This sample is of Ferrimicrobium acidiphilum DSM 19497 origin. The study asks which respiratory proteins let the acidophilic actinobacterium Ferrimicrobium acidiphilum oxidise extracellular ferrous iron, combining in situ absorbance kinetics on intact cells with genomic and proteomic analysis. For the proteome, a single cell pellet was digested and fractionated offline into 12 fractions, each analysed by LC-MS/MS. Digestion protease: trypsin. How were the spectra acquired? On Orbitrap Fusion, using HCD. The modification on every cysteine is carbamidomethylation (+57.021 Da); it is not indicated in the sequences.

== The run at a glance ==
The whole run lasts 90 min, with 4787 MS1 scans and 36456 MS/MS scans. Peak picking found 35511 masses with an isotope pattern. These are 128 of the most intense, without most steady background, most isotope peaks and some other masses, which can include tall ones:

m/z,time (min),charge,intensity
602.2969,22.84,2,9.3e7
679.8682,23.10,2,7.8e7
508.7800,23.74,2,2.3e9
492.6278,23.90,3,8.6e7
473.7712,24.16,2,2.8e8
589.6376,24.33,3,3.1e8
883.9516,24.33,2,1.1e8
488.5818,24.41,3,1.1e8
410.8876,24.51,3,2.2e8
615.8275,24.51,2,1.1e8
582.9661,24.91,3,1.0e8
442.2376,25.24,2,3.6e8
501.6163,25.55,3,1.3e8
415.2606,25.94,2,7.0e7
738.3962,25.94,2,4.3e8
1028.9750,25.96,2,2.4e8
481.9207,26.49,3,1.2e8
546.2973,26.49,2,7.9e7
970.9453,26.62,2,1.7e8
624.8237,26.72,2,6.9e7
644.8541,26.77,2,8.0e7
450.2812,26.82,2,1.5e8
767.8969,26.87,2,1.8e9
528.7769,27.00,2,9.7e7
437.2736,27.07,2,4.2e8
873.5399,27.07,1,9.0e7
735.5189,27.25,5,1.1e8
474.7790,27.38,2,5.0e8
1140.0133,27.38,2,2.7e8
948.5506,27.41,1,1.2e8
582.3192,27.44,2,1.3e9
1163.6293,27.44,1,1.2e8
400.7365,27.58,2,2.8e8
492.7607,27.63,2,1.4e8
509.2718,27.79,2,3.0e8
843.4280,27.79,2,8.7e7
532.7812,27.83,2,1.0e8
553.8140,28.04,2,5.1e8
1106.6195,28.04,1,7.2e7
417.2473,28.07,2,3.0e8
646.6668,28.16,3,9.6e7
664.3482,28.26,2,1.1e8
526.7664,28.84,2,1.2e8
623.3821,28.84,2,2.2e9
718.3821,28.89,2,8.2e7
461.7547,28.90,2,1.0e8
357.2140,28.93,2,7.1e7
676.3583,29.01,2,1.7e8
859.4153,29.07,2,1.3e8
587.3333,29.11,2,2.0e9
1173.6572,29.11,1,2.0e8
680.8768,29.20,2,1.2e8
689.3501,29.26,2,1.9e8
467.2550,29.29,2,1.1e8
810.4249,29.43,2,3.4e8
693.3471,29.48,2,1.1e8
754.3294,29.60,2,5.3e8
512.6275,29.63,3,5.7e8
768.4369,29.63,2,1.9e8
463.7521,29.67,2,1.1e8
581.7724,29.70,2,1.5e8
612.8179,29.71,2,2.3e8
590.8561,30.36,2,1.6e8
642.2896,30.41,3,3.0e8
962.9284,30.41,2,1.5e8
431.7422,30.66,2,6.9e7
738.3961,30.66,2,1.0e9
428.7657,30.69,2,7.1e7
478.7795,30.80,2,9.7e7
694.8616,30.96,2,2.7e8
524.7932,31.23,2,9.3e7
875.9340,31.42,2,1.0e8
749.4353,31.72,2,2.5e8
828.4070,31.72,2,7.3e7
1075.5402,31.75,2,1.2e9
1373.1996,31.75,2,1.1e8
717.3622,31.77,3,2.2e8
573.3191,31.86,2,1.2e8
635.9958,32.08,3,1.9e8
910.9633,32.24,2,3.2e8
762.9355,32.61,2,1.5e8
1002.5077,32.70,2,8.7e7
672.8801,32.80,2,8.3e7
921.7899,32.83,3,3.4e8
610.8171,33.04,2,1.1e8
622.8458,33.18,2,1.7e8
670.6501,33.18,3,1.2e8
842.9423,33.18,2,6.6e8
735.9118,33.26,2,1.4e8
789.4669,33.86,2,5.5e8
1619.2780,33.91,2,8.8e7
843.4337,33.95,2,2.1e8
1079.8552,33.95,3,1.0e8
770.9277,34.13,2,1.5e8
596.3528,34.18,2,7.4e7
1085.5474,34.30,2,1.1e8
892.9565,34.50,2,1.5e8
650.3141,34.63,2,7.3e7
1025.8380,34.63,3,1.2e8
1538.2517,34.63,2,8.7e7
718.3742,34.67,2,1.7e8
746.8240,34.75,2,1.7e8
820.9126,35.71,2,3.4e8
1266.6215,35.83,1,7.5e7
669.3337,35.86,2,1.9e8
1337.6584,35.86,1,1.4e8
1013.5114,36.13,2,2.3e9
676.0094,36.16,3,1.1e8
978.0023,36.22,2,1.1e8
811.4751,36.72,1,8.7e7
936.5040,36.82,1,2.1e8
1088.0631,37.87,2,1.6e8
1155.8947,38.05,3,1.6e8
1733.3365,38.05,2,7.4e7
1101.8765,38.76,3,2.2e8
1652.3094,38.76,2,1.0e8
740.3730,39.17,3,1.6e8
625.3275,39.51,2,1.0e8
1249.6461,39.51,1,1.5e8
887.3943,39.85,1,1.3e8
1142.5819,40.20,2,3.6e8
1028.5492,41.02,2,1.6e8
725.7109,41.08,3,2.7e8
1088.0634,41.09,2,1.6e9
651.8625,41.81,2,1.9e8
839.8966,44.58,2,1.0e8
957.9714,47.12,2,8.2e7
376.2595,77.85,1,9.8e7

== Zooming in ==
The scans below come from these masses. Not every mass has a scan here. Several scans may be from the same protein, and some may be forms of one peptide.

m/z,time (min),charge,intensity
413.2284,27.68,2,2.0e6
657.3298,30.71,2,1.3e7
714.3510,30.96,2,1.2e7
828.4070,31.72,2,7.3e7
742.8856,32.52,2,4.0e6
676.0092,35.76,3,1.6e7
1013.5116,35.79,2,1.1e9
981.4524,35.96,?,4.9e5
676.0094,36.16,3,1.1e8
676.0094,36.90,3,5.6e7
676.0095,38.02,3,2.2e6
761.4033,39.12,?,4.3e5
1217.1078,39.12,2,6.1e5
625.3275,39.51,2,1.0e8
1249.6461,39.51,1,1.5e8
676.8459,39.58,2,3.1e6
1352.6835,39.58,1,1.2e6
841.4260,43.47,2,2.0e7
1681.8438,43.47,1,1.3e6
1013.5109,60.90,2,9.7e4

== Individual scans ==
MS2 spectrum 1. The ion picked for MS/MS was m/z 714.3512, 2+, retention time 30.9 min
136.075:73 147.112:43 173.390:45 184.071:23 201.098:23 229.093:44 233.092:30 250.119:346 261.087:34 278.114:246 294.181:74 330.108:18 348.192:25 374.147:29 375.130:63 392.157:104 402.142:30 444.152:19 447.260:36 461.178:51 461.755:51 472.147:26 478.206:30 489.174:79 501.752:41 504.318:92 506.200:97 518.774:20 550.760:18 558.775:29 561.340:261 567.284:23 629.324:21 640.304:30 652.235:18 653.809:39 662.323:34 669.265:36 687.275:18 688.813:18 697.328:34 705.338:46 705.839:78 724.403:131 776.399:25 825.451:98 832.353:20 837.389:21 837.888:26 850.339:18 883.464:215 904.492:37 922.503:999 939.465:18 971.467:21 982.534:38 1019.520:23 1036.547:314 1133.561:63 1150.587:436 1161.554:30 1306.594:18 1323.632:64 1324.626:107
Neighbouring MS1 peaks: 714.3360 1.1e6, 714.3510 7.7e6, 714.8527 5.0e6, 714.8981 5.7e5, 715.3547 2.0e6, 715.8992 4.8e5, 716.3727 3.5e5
Labelled peaks:
imm(Y): 136.075
y1: 147.112
internal NN-CO: 201.098
internal NN: 229.093
a2: 250.119
b2-NH3: 261.087
b2: 278.114
y2: 294.181
b3-H2O: 374.147
b3-NH3: 375.130
b3: 392.157
y8²⁺: 461.755
a4: 478.206
b4-NH3: 489.174
y4: 504.318
b4: 506.200
y9²⁺: 518.774
y5: 561.340
y10-NH3²⁺: 567.284
b6-NH3: 687.275
prec-NH3²⁺: 705.839
y6: 724.403
y7: 825.451
b7-NH3: 850.339
y8-H2O: 904.492
y8: 922.503
y9-NH3: 1019.520
y9: 1036.547
y10-NH3: 1133.561
y10: 1150.587
Plausible peptides:
#1 NYNNPTYGPLFK | 0.99
Source protein: Periplasmic oligopeptide-binding protein (oppA, A0A0D8FXN5)

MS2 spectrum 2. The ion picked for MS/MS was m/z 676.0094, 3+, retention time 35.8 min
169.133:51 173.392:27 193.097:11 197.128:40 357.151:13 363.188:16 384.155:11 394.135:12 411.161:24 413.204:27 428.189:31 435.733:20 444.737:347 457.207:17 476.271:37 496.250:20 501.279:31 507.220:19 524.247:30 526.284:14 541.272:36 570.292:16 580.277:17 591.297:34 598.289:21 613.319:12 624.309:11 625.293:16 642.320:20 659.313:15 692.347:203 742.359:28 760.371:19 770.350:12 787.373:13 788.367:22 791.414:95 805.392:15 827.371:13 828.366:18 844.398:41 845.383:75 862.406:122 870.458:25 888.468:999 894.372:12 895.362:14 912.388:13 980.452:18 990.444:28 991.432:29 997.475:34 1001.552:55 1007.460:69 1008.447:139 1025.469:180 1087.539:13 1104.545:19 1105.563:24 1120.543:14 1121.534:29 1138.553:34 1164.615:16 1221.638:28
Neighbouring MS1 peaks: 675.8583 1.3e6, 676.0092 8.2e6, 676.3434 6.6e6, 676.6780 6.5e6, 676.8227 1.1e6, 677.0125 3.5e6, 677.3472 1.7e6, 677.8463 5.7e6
Labelled peaks:
internal PV-CO: 169.133
internal PV: 197.128
b4: 357.151
y3: 363.188
internal YGY: 384.155
b5-NH3: 411.161
internal PVTD: 413.204
b5: 428.189
y8-H2O²⁺: 435.733
y8²⁺: 444.737
y4: 476.271
y9²⁺: 501.279
b6-NH3: 524.247
internal PVTDL: 526.284
b6: 541.272
y5: 591.297
internal PVTDLS: 613.319
b7-H2O: 624.309
b7-NH3: 625.293
b7: 642.320
y6: 692.347
b8-H2O: 787.373
y7: 791.414
b9-H2O: 844.398
b9-NH3: 845.383
b9: 862.406
y8-H2O: 870.458
y8: 888.468
a10: 997.475
y9: 1001.552
b10-H2O: 1007.460
b10-NH3: 1008.447
b10: 1025.469
b11-H2O: 1120.543
b11-NH3: 1121.534
b11: 1138.553
y10: 1164.615
y11: 1221.638
Plausible peptides:
#1 AGNNAITYGYLPVTDLSQ[Deamidated]K | 0.95
Source protein: Periplasmic oligopeptide-binding protein (oppA, A0A0D8FXN5)

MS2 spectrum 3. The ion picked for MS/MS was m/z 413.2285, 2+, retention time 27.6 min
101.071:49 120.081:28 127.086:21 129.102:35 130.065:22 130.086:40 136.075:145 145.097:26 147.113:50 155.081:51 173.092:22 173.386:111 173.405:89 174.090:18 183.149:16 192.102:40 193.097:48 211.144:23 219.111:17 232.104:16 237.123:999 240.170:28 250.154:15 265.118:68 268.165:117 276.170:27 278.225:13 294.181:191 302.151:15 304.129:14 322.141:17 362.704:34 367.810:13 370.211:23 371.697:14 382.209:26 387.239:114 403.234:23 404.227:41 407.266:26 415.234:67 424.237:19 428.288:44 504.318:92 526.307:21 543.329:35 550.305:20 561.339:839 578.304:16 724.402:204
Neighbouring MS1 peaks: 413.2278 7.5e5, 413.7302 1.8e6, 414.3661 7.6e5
Compared with scan 1, the neutral mass is about 602.25 Da lighter. The peaks in common include that scan's y1, y2, y4, y5 and y6.
Labelled peaks:
imm(F): 120.081
internal GP-CO: 127.086
y1-H2O: 129.102
y1-NH3: 130.086
imm(Y): 136.075
y1: 147.113
internal GP: 155.081
internal PL-CO: 183.149
internal PL: 211.144
a2: 237.123
b2: 265.118
internal GPL: 268.165
y2-H2O: 276.170
y2: 294.181
b3-H2O: 304.129
b3: 322.141
y6²⁺: 362.704
prec-H2O²⁺: 404.227
y3: 407.266
internal GPLF: 415.234
y4: 504.318
y5: 561.339
y6: 724.402
Plausible peptides:
#1 TYGPLFK | 0.99
Source protein: Periplasmic oligopeptide-binding protein (oppA, A0A0D8FXN5)

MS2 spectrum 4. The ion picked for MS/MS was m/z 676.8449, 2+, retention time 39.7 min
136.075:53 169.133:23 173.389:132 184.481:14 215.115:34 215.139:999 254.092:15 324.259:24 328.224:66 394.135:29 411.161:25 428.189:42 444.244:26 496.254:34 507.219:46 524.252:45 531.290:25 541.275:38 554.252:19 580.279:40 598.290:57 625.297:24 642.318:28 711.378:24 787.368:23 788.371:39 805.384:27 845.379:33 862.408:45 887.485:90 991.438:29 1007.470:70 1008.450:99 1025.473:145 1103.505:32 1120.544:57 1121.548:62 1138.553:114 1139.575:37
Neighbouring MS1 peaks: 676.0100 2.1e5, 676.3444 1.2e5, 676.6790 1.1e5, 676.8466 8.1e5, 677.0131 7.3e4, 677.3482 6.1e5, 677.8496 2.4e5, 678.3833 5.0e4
Relative to scan 2, the neutral mass is about 673.33 Da lighter. Recurring here: that scan's b5, b6, b7, b9, b10 and b11. Shifted by that mass: that scan's y8 to 215.139 (y2 here), y9 to 328.224 (y3 here).
Labelled peaks:
imm(Y): 136.075
a3: 215.115
y2: 215.139
y3: 328.224
b5-NH3: 411.161
b5: 428.189
b6-NH3: 524.252
b6: 541.275
b7-NH3: 625.297
b7: 642.318
y6: 711.378
b8-H2O: 787.368
b8: 805.384
b9-NH3: 845.379
b9: 862.408
b10-H2O: 1007.470
b10-NH3: 1008.450
b10: 1025.473
b11-H2O: 1120.544
b11-H2O M+1: 1121.548
b11: 1138.553
Plausible peptides:
#1 AGNNAITYGYLPV | 0.99
Source protein: Periplasmic oligopeptide-binding protein (oppA, A0A0D8FXN5)

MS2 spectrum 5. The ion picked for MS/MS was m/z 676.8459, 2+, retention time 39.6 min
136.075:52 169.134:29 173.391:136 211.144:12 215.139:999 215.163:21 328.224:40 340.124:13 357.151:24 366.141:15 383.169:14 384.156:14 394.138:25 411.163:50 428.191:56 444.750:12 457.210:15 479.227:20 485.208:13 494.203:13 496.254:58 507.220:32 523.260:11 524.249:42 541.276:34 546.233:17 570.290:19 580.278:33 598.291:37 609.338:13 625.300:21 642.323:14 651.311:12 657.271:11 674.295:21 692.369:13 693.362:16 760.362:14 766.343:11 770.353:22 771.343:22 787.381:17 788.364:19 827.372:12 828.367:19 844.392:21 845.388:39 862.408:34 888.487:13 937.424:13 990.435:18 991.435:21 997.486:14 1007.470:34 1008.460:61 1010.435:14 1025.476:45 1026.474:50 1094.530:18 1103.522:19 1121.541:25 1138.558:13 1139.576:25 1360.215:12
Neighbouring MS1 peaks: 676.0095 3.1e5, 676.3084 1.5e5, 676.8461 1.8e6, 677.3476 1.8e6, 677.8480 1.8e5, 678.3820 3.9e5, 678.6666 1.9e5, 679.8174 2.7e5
Same precursor as scan 4 and at about the same time. Recurring here: scan 4's b5, b6, b7, b9, b10, b11, y2 and y3.
Labelled peaks:
imm(Y): 136.075
internal LP: 211.144
y2: 215.139
y3: 328.224
b4-NH3: 340.124
b4: 357.151
internal YGY: 384.156
b5-NH3: 411.163
b5: 428.191
internal TYGY: 485.208
b6-H2O: 523.260
b6-NH3: 524.249
b6: 541.276
b7-NH3: 625.300
b7: 642.323
b8-H2O: 787.381
b8-NH3: 788.364
b9-H2O: 844.392
b9-NH3: 845.388
b9: 862.408
b10-H2O: 1007.470
b10: 1025.476
b10 M+1: 1026.474
b11-NH3: 1121.541
b11: 1138.558
Plausible peptides:
#1 AGNNAITYGYLPV | 0.99
Source protein: Periplasmic oligopeptide-binding protein (oppA, A0A0D8FXN5)

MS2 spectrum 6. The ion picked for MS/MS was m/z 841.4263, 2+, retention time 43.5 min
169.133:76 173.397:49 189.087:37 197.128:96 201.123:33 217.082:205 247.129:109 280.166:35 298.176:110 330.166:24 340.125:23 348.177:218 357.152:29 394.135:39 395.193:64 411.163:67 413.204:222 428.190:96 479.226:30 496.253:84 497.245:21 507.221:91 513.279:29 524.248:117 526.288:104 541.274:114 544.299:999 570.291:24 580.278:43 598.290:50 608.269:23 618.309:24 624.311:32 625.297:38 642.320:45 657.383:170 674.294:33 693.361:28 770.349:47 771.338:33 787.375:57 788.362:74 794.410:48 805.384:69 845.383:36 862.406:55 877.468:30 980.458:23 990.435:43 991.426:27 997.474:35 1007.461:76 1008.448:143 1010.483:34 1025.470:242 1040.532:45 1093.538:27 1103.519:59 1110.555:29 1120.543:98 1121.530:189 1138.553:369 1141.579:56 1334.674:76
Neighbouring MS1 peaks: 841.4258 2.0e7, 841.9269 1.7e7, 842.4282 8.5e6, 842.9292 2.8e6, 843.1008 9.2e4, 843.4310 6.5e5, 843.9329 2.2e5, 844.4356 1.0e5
Against scan 5, this peptide measures about 329.16 Da heavier. The peaks in common include scan 5's b4, b5, b6, b7, b9, b10 and b11. Moved by the same mass: that scan's y2 to 544.299 (y5 here), y3 to 657.383 (y6 here).
Labelled peaks:
internal PV-CO: 169.133
internal TD-CO: 189.087
internal PV: 197.128
internal VT: 201.123
internal TD: 217.082
y2: 247.129
internal PVT-H2O: 280.166
internal PVT: 298.176
y3-H2O: 330.166
b4-NH3: 340.125
y3: 348.177
b4: 357.152
b5-NH3: 411.163
internal PVTD: 413.204
b5: 428.190
a6: 513.279
b6-NH3: 524.248
y5-H2O: 526.288
b6: 541.274
y5: 544.299
b7-H2O: 624.311
b7-NH3: 625.297
b7: 642.320
y6: 657.383
b8-H2O: 787.375
b8-NH3: 788.362
b8: 805.384
b9-NH3: 845.383
b9: 862.406
y8: 877.468
a10: 997.474
b10-H2O: 1007.461
b10-NH3: 1008.448
b10: 1025.470
y9: 1040.532
a11: 1110.555
b11-H2O: 1120.543
b11-NH3: 1121.530
b11: 1138.553
y10: 1141.579
b13: 1334.674
Plausible peptides:
#1 AGNNAITYGYLPVTDL | 0.99
Source protein: Periplasmic oligopeptide-binding protein (oppA, A0A0D8FXN5)

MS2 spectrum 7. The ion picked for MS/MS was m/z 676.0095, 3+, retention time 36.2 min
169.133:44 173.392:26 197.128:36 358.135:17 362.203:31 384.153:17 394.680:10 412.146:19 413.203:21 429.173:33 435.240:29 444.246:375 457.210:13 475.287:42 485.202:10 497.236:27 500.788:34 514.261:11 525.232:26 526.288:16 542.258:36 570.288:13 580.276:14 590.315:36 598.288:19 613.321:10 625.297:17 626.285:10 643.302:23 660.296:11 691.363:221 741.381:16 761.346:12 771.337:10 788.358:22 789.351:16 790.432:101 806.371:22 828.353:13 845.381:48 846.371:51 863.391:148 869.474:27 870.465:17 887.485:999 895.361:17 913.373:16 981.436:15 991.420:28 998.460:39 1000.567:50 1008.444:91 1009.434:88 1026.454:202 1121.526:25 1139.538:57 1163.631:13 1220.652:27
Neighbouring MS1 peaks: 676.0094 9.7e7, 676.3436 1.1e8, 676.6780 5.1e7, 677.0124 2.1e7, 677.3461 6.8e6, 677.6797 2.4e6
Labelled peaks:
internal PV-CO: 169.133
internal PV: 197.128
b4: 358.135
y3: 362.203
internal YGY: 384.153
b5-NH3: 412.146
internal PVTD: 413.203
b5: 429.173
y8-H2O²⁺: 435.240
y8²⁺: 444.246
y4: 475.287
internal TYGY: 485.202
internal YGYL: 497.236
y9²⁺: 500.788
a6: 514.261
b6-NH3: 525.232
internal PVTDL: 526.288
b6: 542.258
y5: 590.315
internal PVTDLS: 613.321
b7-H2O: 625.297
b7-NH3: 626.285
b7: 643.302
y6: 691.363
b8-H2O: 788.358
y7: 790.432
b8: 806.371
b9-H2O: 845.381
b9-NH3: 846.371
b9: 863.391
y8-H2O: 869.474
y8-NH3: 870.465
y8: 887.485
a10: 998.460
y9: 1000.567
b10-H2O: 1008.444
b10-NH3: 1009.434
b10: 1026.454
b11-H2O: 1121.526
b11: 1139.538
y10: 1163.631
y11: 1220.652
Plausible peptides:
#1 AGN[Deamidated]NAITYGYLPVTDLSQK | 0.65
#2 AGNN[Deamidated]AITYGYLPVTDLSQK | 0.30
The doubt is over which residue is modified.
Source protein: Periplasmic oligopeptide-binding protein (oppA, A0A0D8FXN5)

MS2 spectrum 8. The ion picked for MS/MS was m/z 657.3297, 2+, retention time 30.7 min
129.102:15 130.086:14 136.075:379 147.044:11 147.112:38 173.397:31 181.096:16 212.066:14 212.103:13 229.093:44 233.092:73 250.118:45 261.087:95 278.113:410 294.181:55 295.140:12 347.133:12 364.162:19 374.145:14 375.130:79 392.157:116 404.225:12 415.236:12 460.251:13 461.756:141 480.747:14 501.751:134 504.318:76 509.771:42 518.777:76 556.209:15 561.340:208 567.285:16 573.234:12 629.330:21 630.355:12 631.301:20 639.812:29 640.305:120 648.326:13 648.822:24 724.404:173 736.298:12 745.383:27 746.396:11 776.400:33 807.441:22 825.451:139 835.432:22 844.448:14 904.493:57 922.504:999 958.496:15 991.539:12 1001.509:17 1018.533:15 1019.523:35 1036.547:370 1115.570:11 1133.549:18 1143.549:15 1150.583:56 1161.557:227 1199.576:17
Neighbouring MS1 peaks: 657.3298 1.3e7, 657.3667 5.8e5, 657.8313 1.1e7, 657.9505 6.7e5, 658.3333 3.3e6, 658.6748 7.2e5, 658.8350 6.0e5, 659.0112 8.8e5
Against scan 1, this peptide measures about 114.04 Da lighter. Recurring here: scan 1's y5, y6, y7, y8, y8²⁺, y9, y9²⁺ and y10. Shifted by that mass: scan 1's b3 to 278.113 (b2 here), b4 to 392.157 (b3 here).
Labelled peaks:
y1-H2O: 129.102
y1-NH3: 130.086
imm(Y): 136.075
y1: 147.112
internal NP: 212.103
internal NN: 229.093
a2: 250.118
b2-NH3: 261.087
b2: 278.113
y2: 294.181
a3: 364.162
b3-H2O: 374.145
b3-NH3: 375.130
b3: 392.157
y7-H2O²⁺: 404.225
internal GPLF: 415.236
y8²⁺: 461.756
y4: 504.318
y9-H2O²⁺: 509.771
y9²⁺: 518.777
y5: 561.340
y10-NH3²⁺: 567.285
b5-NH3: 573.234
internal PTYGPL: 629.330
prec-H2O²⁺: 648.326
prec-NH3²⁺: 648.822
y6: 724.404
b6-NH3: 736.298
y7-H2O: 807.441
y7: 825.451
y8-H2O: 904.493
y8: 922.504
y9-H2O: 1018.533
y9-NH3: 1019.523
y9: 1036.547
y10: 1150.583
Plausible peptides:
#1 YNNPTYGPLFK | 0.99
Source protein: Periplasmic oligopeptide-binding protein (oppA, A0A0D8FXN5)

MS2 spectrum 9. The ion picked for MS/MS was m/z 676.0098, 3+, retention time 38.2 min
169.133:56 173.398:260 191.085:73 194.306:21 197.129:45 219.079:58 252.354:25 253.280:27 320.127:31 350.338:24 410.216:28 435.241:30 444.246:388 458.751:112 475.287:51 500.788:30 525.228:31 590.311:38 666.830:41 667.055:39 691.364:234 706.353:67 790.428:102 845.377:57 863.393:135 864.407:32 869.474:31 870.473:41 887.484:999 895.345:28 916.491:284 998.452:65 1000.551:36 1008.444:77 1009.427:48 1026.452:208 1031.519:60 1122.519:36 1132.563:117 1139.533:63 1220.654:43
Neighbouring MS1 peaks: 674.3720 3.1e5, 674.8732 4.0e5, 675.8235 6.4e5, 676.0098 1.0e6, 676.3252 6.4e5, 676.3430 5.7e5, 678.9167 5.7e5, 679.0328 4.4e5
Labelled peaks:
internal PV-CO: 169.133
internal PV: 197.129
y8-H2O²⁺: 435.241
y8²⁺: 444.246
y4: 475.287
y9²⁺: 500.788
b6-NH3: 525.228
y5: 590.311
y6: 691.364
y7: 790.428
b9-H2O: 845.377
b9: 863.393
y8-H2O: 869.474
y8: 887.484
a10: 998.452
b10-H2O: 1008.444
b10-NH3: 1009.427
b10: 1026.452
b11-NH3: 1122.519
b11: 1139.533
y11: 1220.654
Plausible peptides:
#1 AGNN[Deamidated]AITYGYLPVTDLSQK | 0.45
#2 AGN[Deamidated]NAITYGYLPVTDLSQK | 0.40
#3 anything else | 0.15
The doubt is over which residue is modified.
Source protein: Periplasmic oligopeptide-binding protein (oppA, A0A0D8FXN5)

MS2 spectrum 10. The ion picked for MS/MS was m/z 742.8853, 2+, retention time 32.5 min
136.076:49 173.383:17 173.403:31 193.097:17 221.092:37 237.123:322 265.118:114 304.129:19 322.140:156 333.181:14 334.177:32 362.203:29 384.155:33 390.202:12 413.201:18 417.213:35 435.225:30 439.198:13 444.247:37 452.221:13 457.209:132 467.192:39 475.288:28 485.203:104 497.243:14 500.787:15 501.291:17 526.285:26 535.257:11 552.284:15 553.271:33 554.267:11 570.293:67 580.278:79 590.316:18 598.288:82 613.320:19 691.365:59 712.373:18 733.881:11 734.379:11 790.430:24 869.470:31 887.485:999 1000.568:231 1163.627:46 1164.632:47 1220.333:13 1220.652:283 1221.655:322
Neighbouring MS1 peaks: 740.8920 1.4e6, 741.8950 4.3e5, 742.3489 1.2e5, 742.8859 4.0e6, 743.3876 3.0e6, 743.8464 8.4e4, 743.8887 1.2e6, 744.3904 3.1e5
Labelled peaks:
imm(Y): 136.076
internal YG-CO: 193.097
internal YG: 221.092
a2: 237.123
b2: 265.118
b3-H2O: 304.129
b3: 322.140
internal GYL: 334.177
y3: 362.203
internal YGY: 384.155
internal PVTD: 413.201
y8²⁺: 444.247
a4: 457.209
b4-H2O: 467.192
y4: 475.288
b4: 485.203
internal YGYL: 497.243
y9²⁺: 500.787
y9²⁺ M+1: 501.291
internal PVTDL: 526.285
a5: 570.293
b5-H2O: 580.278
y5: 590.316
b5: 598.288
internal PVTDLS: 613.320
y6: 691.365
prec-H2O²⁺: 733.881
prec-NH3²⁺: 734.379
y7: 790.430
y8-H2O: 869.470
y8: 887.485
y9: 1000.568
y10: 1163.627
y10 M+1: 1164.632
y11: 1220.652
y11 M+1: 1221.655
Plausible peptides:
#1 TYGYLPVTDLSQK | 0.99
Source protein: Periplasmic oligopeptide-binding protein (oppA, A0A0D8FXN5)

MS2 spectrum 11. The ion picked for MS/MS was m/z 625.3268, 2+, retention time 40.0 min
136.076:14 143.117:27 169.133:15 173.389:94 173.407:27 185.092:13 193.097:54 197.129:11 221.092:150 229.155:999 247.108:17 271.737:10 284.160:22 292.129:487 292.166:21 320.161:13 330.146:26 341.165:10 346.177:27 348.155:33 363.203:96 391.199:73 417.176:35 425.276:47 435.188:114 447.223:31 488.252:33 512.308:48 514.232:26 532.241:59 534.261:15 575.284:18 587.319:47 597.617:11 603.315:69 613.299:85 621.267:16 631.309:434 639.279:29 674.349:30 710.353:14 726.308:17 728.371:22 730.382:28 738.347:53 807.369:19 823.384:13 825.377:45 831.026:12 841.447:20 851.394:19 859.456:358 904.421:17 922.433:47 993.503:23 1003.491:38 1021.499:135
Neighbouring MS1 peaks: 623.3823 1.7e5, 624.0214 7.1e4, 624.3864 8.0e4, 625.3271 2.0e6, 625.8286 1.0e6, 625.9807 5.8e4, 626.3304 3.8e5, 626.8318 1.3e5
Labelled peaks:
imm(Y): 136.076
internal VP-CO: 169.133
internal PS: 185.092
a2: 193.097
internal VP: 197.129
b2: 221.092
y2: 229.155
internal VPS: 284.160
b3: 292.129
internal PSY-H2O: 330.146
internal PSY: 348.155
a4: 363.203
b4: 391.199
y4: 425.276
internal PSYS: 435.188
internal VPSY: 447.223
b5: 488.252
y5: 512.308
internal PSYSP: 532.241
b6: 575.284
internal PSYSPV: 631.309
a7: 710.353
b7: 738.347
b8-H2O: 807.369
b8: 825.377
y8-H2O: 841.447
y8: 859.456
b9-H2O: 904.421
b9: 922.433
a10: 993.503
b10-H2O: 1003.491
b10: 1021.499
Plausible peptides:
#1 GYAVPSYSPVPL | 0.99
Source protein: Periplasmic oligopeptide-binding protein (oppA, A0A0D8FXN5)

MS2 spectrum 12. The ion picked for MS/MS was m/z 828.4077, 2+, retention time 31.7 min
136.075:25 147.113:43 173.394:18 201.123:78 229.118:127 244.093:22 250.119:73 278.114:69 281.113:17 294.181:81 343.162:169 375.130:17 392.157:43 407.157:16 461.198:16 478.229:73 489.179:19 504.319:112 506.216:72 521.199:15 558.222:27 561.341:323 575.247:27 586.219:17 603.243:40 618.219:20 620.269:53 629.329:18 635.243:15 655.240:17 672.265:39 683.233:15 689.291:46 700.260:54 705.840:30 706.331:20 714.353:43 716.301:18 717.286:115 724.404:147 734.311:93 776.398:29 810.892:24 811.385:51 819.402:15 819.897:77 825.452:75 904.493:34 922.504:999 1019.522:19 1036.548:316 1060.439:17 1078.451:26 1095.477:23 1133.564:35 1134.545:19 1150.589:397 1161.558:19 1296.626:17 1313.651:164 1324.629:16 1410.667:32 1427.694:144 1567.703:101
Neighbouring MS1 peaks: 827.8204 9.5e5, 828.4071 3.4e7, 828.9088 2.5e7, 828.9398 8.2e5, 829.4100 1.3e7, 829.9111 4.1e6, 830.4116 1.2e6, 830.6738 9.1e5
Compared with scan 1, the neutral mass is about 228.11 Da heavier. Recurring here: scan 1's y2, y4, y5, y6, y7, y8, y9 and y10. Shifted by that mass: that scan's b3 to 620.269 (b5 here), b4 to 734.311 (b6 here).
Labelled peaks:
imm(Y): 136.075
y1: 147.113
a2: 201.123
b2: 229.118
internal EN: 244.093
internal NY-CO: 250.119
internal NY: 278.114
y2: 294.181
b3: 343.162
internal NYN: 392.157
internal ENY: 407.157
y4: 504.319
internal ENYN: 521.199
y5: 561.341
b5-NH3: 603.243
b5: 620.269
internal PTYGPL: 629.329
y12-NH3²⁺: 705.840
y12²⁺: 714.353
b6-H2O: 716.301
b6-NH3: 717.286
y6: 724.404
b6: 734.311
prec-H2O²⁺: 819.402
prec-NH3²⁺: 819.897
y7: 825.452
y8-H2O: 904.493
y8: 922.504
y9-NH3: 1019.522
y9: 1036.548
b9-NH3: 1078.451
b9: 1095.477
y10-NH3: 1133.564
y10: 1150.589
y11-NH3: 1296.626
y11: 1313.651
y12-NH3: 1410.667
y12: 1427.694
Plausible peptides:
#1 VENYNNPTYGPLFK | 0.99
Source protein: Periplasmic oligopeptide-binding protein (oppA, A0A0D8FXN5)

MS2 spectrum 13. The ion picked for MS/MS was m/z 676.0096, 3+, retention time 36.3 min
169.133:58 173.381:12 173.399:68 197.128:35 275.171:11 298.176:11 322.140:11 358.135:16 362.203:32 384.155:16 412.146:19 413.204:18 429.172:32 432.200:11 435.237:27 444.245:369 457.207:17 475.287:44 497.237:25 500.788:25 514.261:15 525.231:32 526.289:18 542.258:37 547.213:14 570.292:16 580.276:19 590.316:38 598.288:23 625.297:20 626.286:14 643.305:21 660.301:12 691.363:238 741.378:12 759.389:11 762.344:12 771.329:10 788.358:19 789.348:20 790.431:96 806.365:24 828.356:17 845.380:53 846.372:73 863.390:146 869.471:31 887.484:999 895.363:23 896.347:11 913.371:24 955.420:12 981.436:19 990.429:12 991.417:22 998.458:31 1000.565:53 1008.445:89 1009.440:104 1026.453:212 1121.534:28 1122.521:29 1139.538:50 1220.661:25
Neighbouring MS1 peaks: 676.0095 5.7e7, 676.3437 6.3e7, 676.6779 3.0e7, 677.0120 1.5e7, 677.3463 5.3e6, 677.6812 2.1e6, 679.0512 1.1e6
Compared with scan 10, the neutral mass is about 541.25 Da heavier. Shared peaks include scan 10's y5, y6, y7, y8, y8²⁺, y9, y9²⁺ and y11. Shifted by that mass: scan 10's b2 to 806.365 (b8 here), b3 to 863.390 (b9 here), b4 to 1026.453 (b10 here), b5 to 1139.538 (b11 here).
Labelled peaks:
internal PV-CO: 169.133
internal PV: 197.128
y2: 275.171
internal PVT: 298.176
internal TYG: 322.140
b4: 358.135
y3: 362.203
internal YGY: 384.155
b5-NH3: 412.146
internal PVTD: 413.204
b5: 429.172
y8-H2O²⁺: 435.237
y8²⁺: 444.245
y4: 475.287
internal YGYL: 497.237
y9²⁺: 500.788
a6: 514.261
b6-NH3: 525.231
internal PVTDL: 526.289
b6: 542.258
y5: 590.316
b7-H2O: 625.297
b7: 643.305
y6: 691.363
b8-H2O: 788.358
b8-NH3: 789.348
y7: 790.431
b8: 806.365
b9-H2O: 845.380
b9: 863.390
y8-H2O: 869.471
y8: 887.484
a10: 998.458
y9: 1000.565
b10-H2O: 1008.445
b10-H2O M+1: 1009.440
b10: 1026.453
b11-H2O: 1121.534
b11-NH3: 1122.521
b11: 1139.538
y11: 1220.661
Plausible peptides:
#1 AGN[Deamidated]NAITYGYLPVTDLSQK | 0.65
#2 AGNN[Deamidated]AITYGYLPVTDLSQK | 0.30
The doubt is over which residue is modified.
Source protein: Periplasmic oligopeptide-binding protein (oppA, A0A0D8FXN5)

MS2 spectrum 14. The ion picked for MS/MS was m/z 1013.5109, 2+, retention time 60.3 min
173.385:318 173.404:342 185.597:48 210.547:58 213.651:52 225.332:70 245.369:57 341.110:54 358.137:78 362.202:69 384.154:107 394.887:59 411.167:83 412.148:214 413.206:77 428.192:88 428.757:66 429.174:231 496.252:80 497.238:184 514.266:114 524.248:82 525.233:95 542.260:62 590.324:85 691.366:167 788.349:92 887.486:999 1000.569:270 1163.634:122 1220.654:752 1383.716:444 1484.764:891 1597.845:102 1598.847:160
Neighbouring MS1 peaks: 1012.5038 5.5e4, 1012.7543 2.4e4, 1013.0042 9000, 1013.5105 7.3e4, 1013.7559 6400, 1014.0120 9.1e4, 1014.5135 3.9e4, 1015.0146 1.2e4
Against scan 10, this peptide measures about 541.25 Da heavier. Recurring here: that scan's y3, y6, y8, y9, y10 and y11.
Labelled peaks:
b4-NH3: 341.110
b4: 358.137
y3: 362.202
internal YGY: 384.154
b5-H2O: 411.167
b5-NH3: 412.148
internal PVTD: 413.206
b5: 429.174
internal YGYL: 497.238
a6: 514.266
b6-H2O: 524.248
b6-NH3: 525.233
b6: 542.260
y6: 691.366
y8: 887.486
y9: 1000.569
y10: 1163.634
y11: 1220.654
y12: 1383.716
y13: 1484.764
y14: 1597.845
y14 M+1: 1598.847
Plausible peptides:
#1 AGN[Deamidated]NAITYGYLPVTDLSQK | 0.70
#2 AGNN[Deamidated]AITYGYLPVTDLSQK | 0.25
The doubt is over which residue is modified.
Source protein: Periplasmic oligopeptide-binding protein (oppA, A0A0D8FXN5)

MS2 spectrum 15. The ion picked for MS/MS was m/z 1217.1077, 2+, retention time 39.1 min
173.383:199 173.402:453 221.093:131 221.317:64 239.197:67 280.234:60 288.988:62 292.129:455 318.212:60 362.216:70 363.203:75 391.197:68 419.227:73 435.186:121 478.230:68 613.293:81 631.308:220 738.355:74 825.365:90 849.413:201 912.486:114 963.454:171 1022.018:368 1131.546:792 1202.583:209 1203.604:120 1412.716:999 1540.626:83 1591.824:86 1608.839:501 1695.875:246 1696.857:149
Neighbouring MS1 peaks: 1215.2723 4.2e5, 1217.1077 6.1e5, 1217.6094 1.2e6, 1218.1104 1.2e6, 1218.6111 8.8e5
Against scan 11, the neutral mass is about 1183.56 Da heavier. Recurring here: that scan's b2, b3, b4 and b7. Shifted by that mass: that scan's y2 to 1412.716 (y14 here), y4 to 1608.839 (y16 here), y5 to 1695.875 (y17 here).
Labelled peaks:
b2: 221.093
b3: 292.129
a4: 363.203
b4: 391.197
y4: 419.227
internal PSYS: 435.186
internal PSYSPV: 631.308
b7: 738.355
y8: 849.413
y9: 963.454
y20²⁺: 1022.018
y11: 1131.546
y12: 1202.583
y14: 1412.716
y16-NH3: 1591.824
y16: 1608.839
y17: 1695.875
Plausible peptides:
#1 GYAVPSYSPVPLAPANPFADANSK | 0.90
Source protein: Periplasmic oligopeptide-binding protein (oppA, A0A0D8FXN5)

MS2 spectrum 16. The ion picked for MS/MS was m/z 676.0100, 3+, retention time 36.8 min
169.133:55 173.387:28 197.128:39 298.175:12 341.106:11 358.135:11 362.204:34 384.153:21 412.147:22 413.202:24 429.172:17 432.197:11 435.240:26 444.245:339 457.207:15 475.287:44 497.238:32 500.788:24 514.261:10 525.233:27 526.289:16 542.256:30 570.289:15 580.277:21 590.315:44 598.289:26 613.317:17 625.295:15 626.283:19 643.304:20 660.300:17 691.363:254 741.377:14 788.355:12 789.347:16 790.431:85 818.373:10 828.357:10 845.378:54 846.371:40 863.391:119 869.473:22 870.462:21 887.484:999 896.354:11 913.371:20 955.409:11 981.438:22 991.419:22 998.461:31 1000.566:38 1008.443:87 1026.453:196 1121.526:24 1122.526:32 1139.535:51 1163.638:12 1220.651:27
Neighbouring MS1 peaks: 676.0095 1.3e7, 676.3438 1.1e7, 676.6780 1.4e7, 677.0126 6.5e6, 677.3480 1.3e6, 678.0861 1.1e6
Against scan 10, this peptide measures about 541.25 Da heavier. The peaks in common include that scan's y6, y7, y8, y8²⁺, y9, y9²⁺, y10 and y11. Shifted by that mass: scan 10's b3 to 863.391 (b9 here), b4 to 1026.453 (b10 here), b5 to 1139.535 (b11 here).
Labelled peaks:
internal PV-CO: 169.133
internal PV: 197.128
internal PVT: 298.175
b4-NH3: 341.106
b4: 358.135
y3: 362.204
internal YGY: 384.153
b5-NH3: 412.147
internal PVTD: 413.202
b5: 429.172
y8-H2O²⁺: 435.240
y8²⁺: 444.245
y4: 475.287
internal YGYL: 497.238
y9²⁺: 500.788
a6: 514.261
b6-NH3: 525.233
internal PVTDL: 526.289
b6: 542.256
y5: 590.315
internal PVTDLS: 613.317
b7-H2O: 625.295
b7-NH3: 626.283
b7: 643.304
y6: 691.363
b8-H2O: 788.355
b8-NH3: 789.347
y7: 790.431
b9-H2O: 845.378
b9-NH3: 846.371
b9: 863.391
y8-H2O: 869.473
y8-NH3: 870.462
y8: 887.484
a10: 998.461
y9: 1000.566
b10-H2O: 1008.443
b10: 1026.453
b11-H2O: 1121.526
b11-H2O M+1: 1122.526
b11: 1139.535
y10: 1163.638
y11: 1220.651
Plausible peptides:
#1 AGN[Deamidated]NAITYGYLPVTDLSQK | 0.60
#2 AGNN[Deamidated]AITYGYLPVTDLSQK | 0.35
The doubt is over which residue is modified.
Source protein: Periplasmic oligopeptide-binding protein (oppA, A0A0D8FXN5)

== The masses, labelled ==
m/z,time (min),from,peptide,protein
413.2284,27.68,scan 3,TYGPLFK,oppA
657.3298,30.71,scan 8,YNNPTYGPLFK,oppA
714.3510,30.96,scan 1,NYNNPTYGPLFK,oppA
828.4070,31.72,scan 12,VENYNNPTYGPLFK,oppA
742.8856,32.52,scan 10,TYGYLPVTDLSQK,oppA
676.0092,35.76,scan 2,AGNNAITYGYLPVTDLSQ[Deamidated]K,oppA
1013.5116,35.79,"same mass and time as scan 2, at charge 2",AGNNAITYGYLPVTDLSQ[Deamidated]K,oppA
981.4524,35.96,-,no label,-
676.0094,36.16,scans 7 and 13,AGN[Deamidated]NAITYGYLPVTDLSQK (site uncertain),oppA
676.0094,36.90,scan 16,AGN[Deamidated]NAITYGYLPVTDLSQK (site uncertain),oppA
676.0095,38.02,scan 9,AGNN[Deamidated]AITYGYLPVTDLSQK (site uncertain),oppA
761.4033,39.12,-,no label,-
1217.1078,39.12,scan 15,GYAVPSYSPVPLAPANPFADANSK,oppA
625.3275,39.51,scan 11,GYAVPSYSPVPL,oppA
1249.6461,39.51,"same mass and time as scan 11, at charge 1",GYAVPSYSPVPL,oppA
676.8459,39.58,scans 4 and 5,AGNNAITYGYLPV,oppA
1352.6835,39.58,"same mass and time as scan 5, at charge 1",AGNNAITYGYLPV,oppA
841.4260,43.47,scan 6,AGNNAITYGYLPVTDL,oppA
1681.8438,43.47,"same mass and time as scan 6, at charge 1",AGNNAITYGYLPVTDL,oppA
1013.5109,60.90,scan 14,AGN[Deamidated]NAITYGYLPVTDLSQK (site uncertain),oppA

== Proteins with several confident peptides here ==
- Scans 1, 2, 3, 4, 5, 6, 7, 8, 9, 10, 11, 12, 13, 14, 15 and 16: 10 peptides of Periplasmic oligopeptide-binding protein (oppA, A0A0D8FXN5). These scans cover residues 314-332, 354-367 and 391-414 of its 626 residues.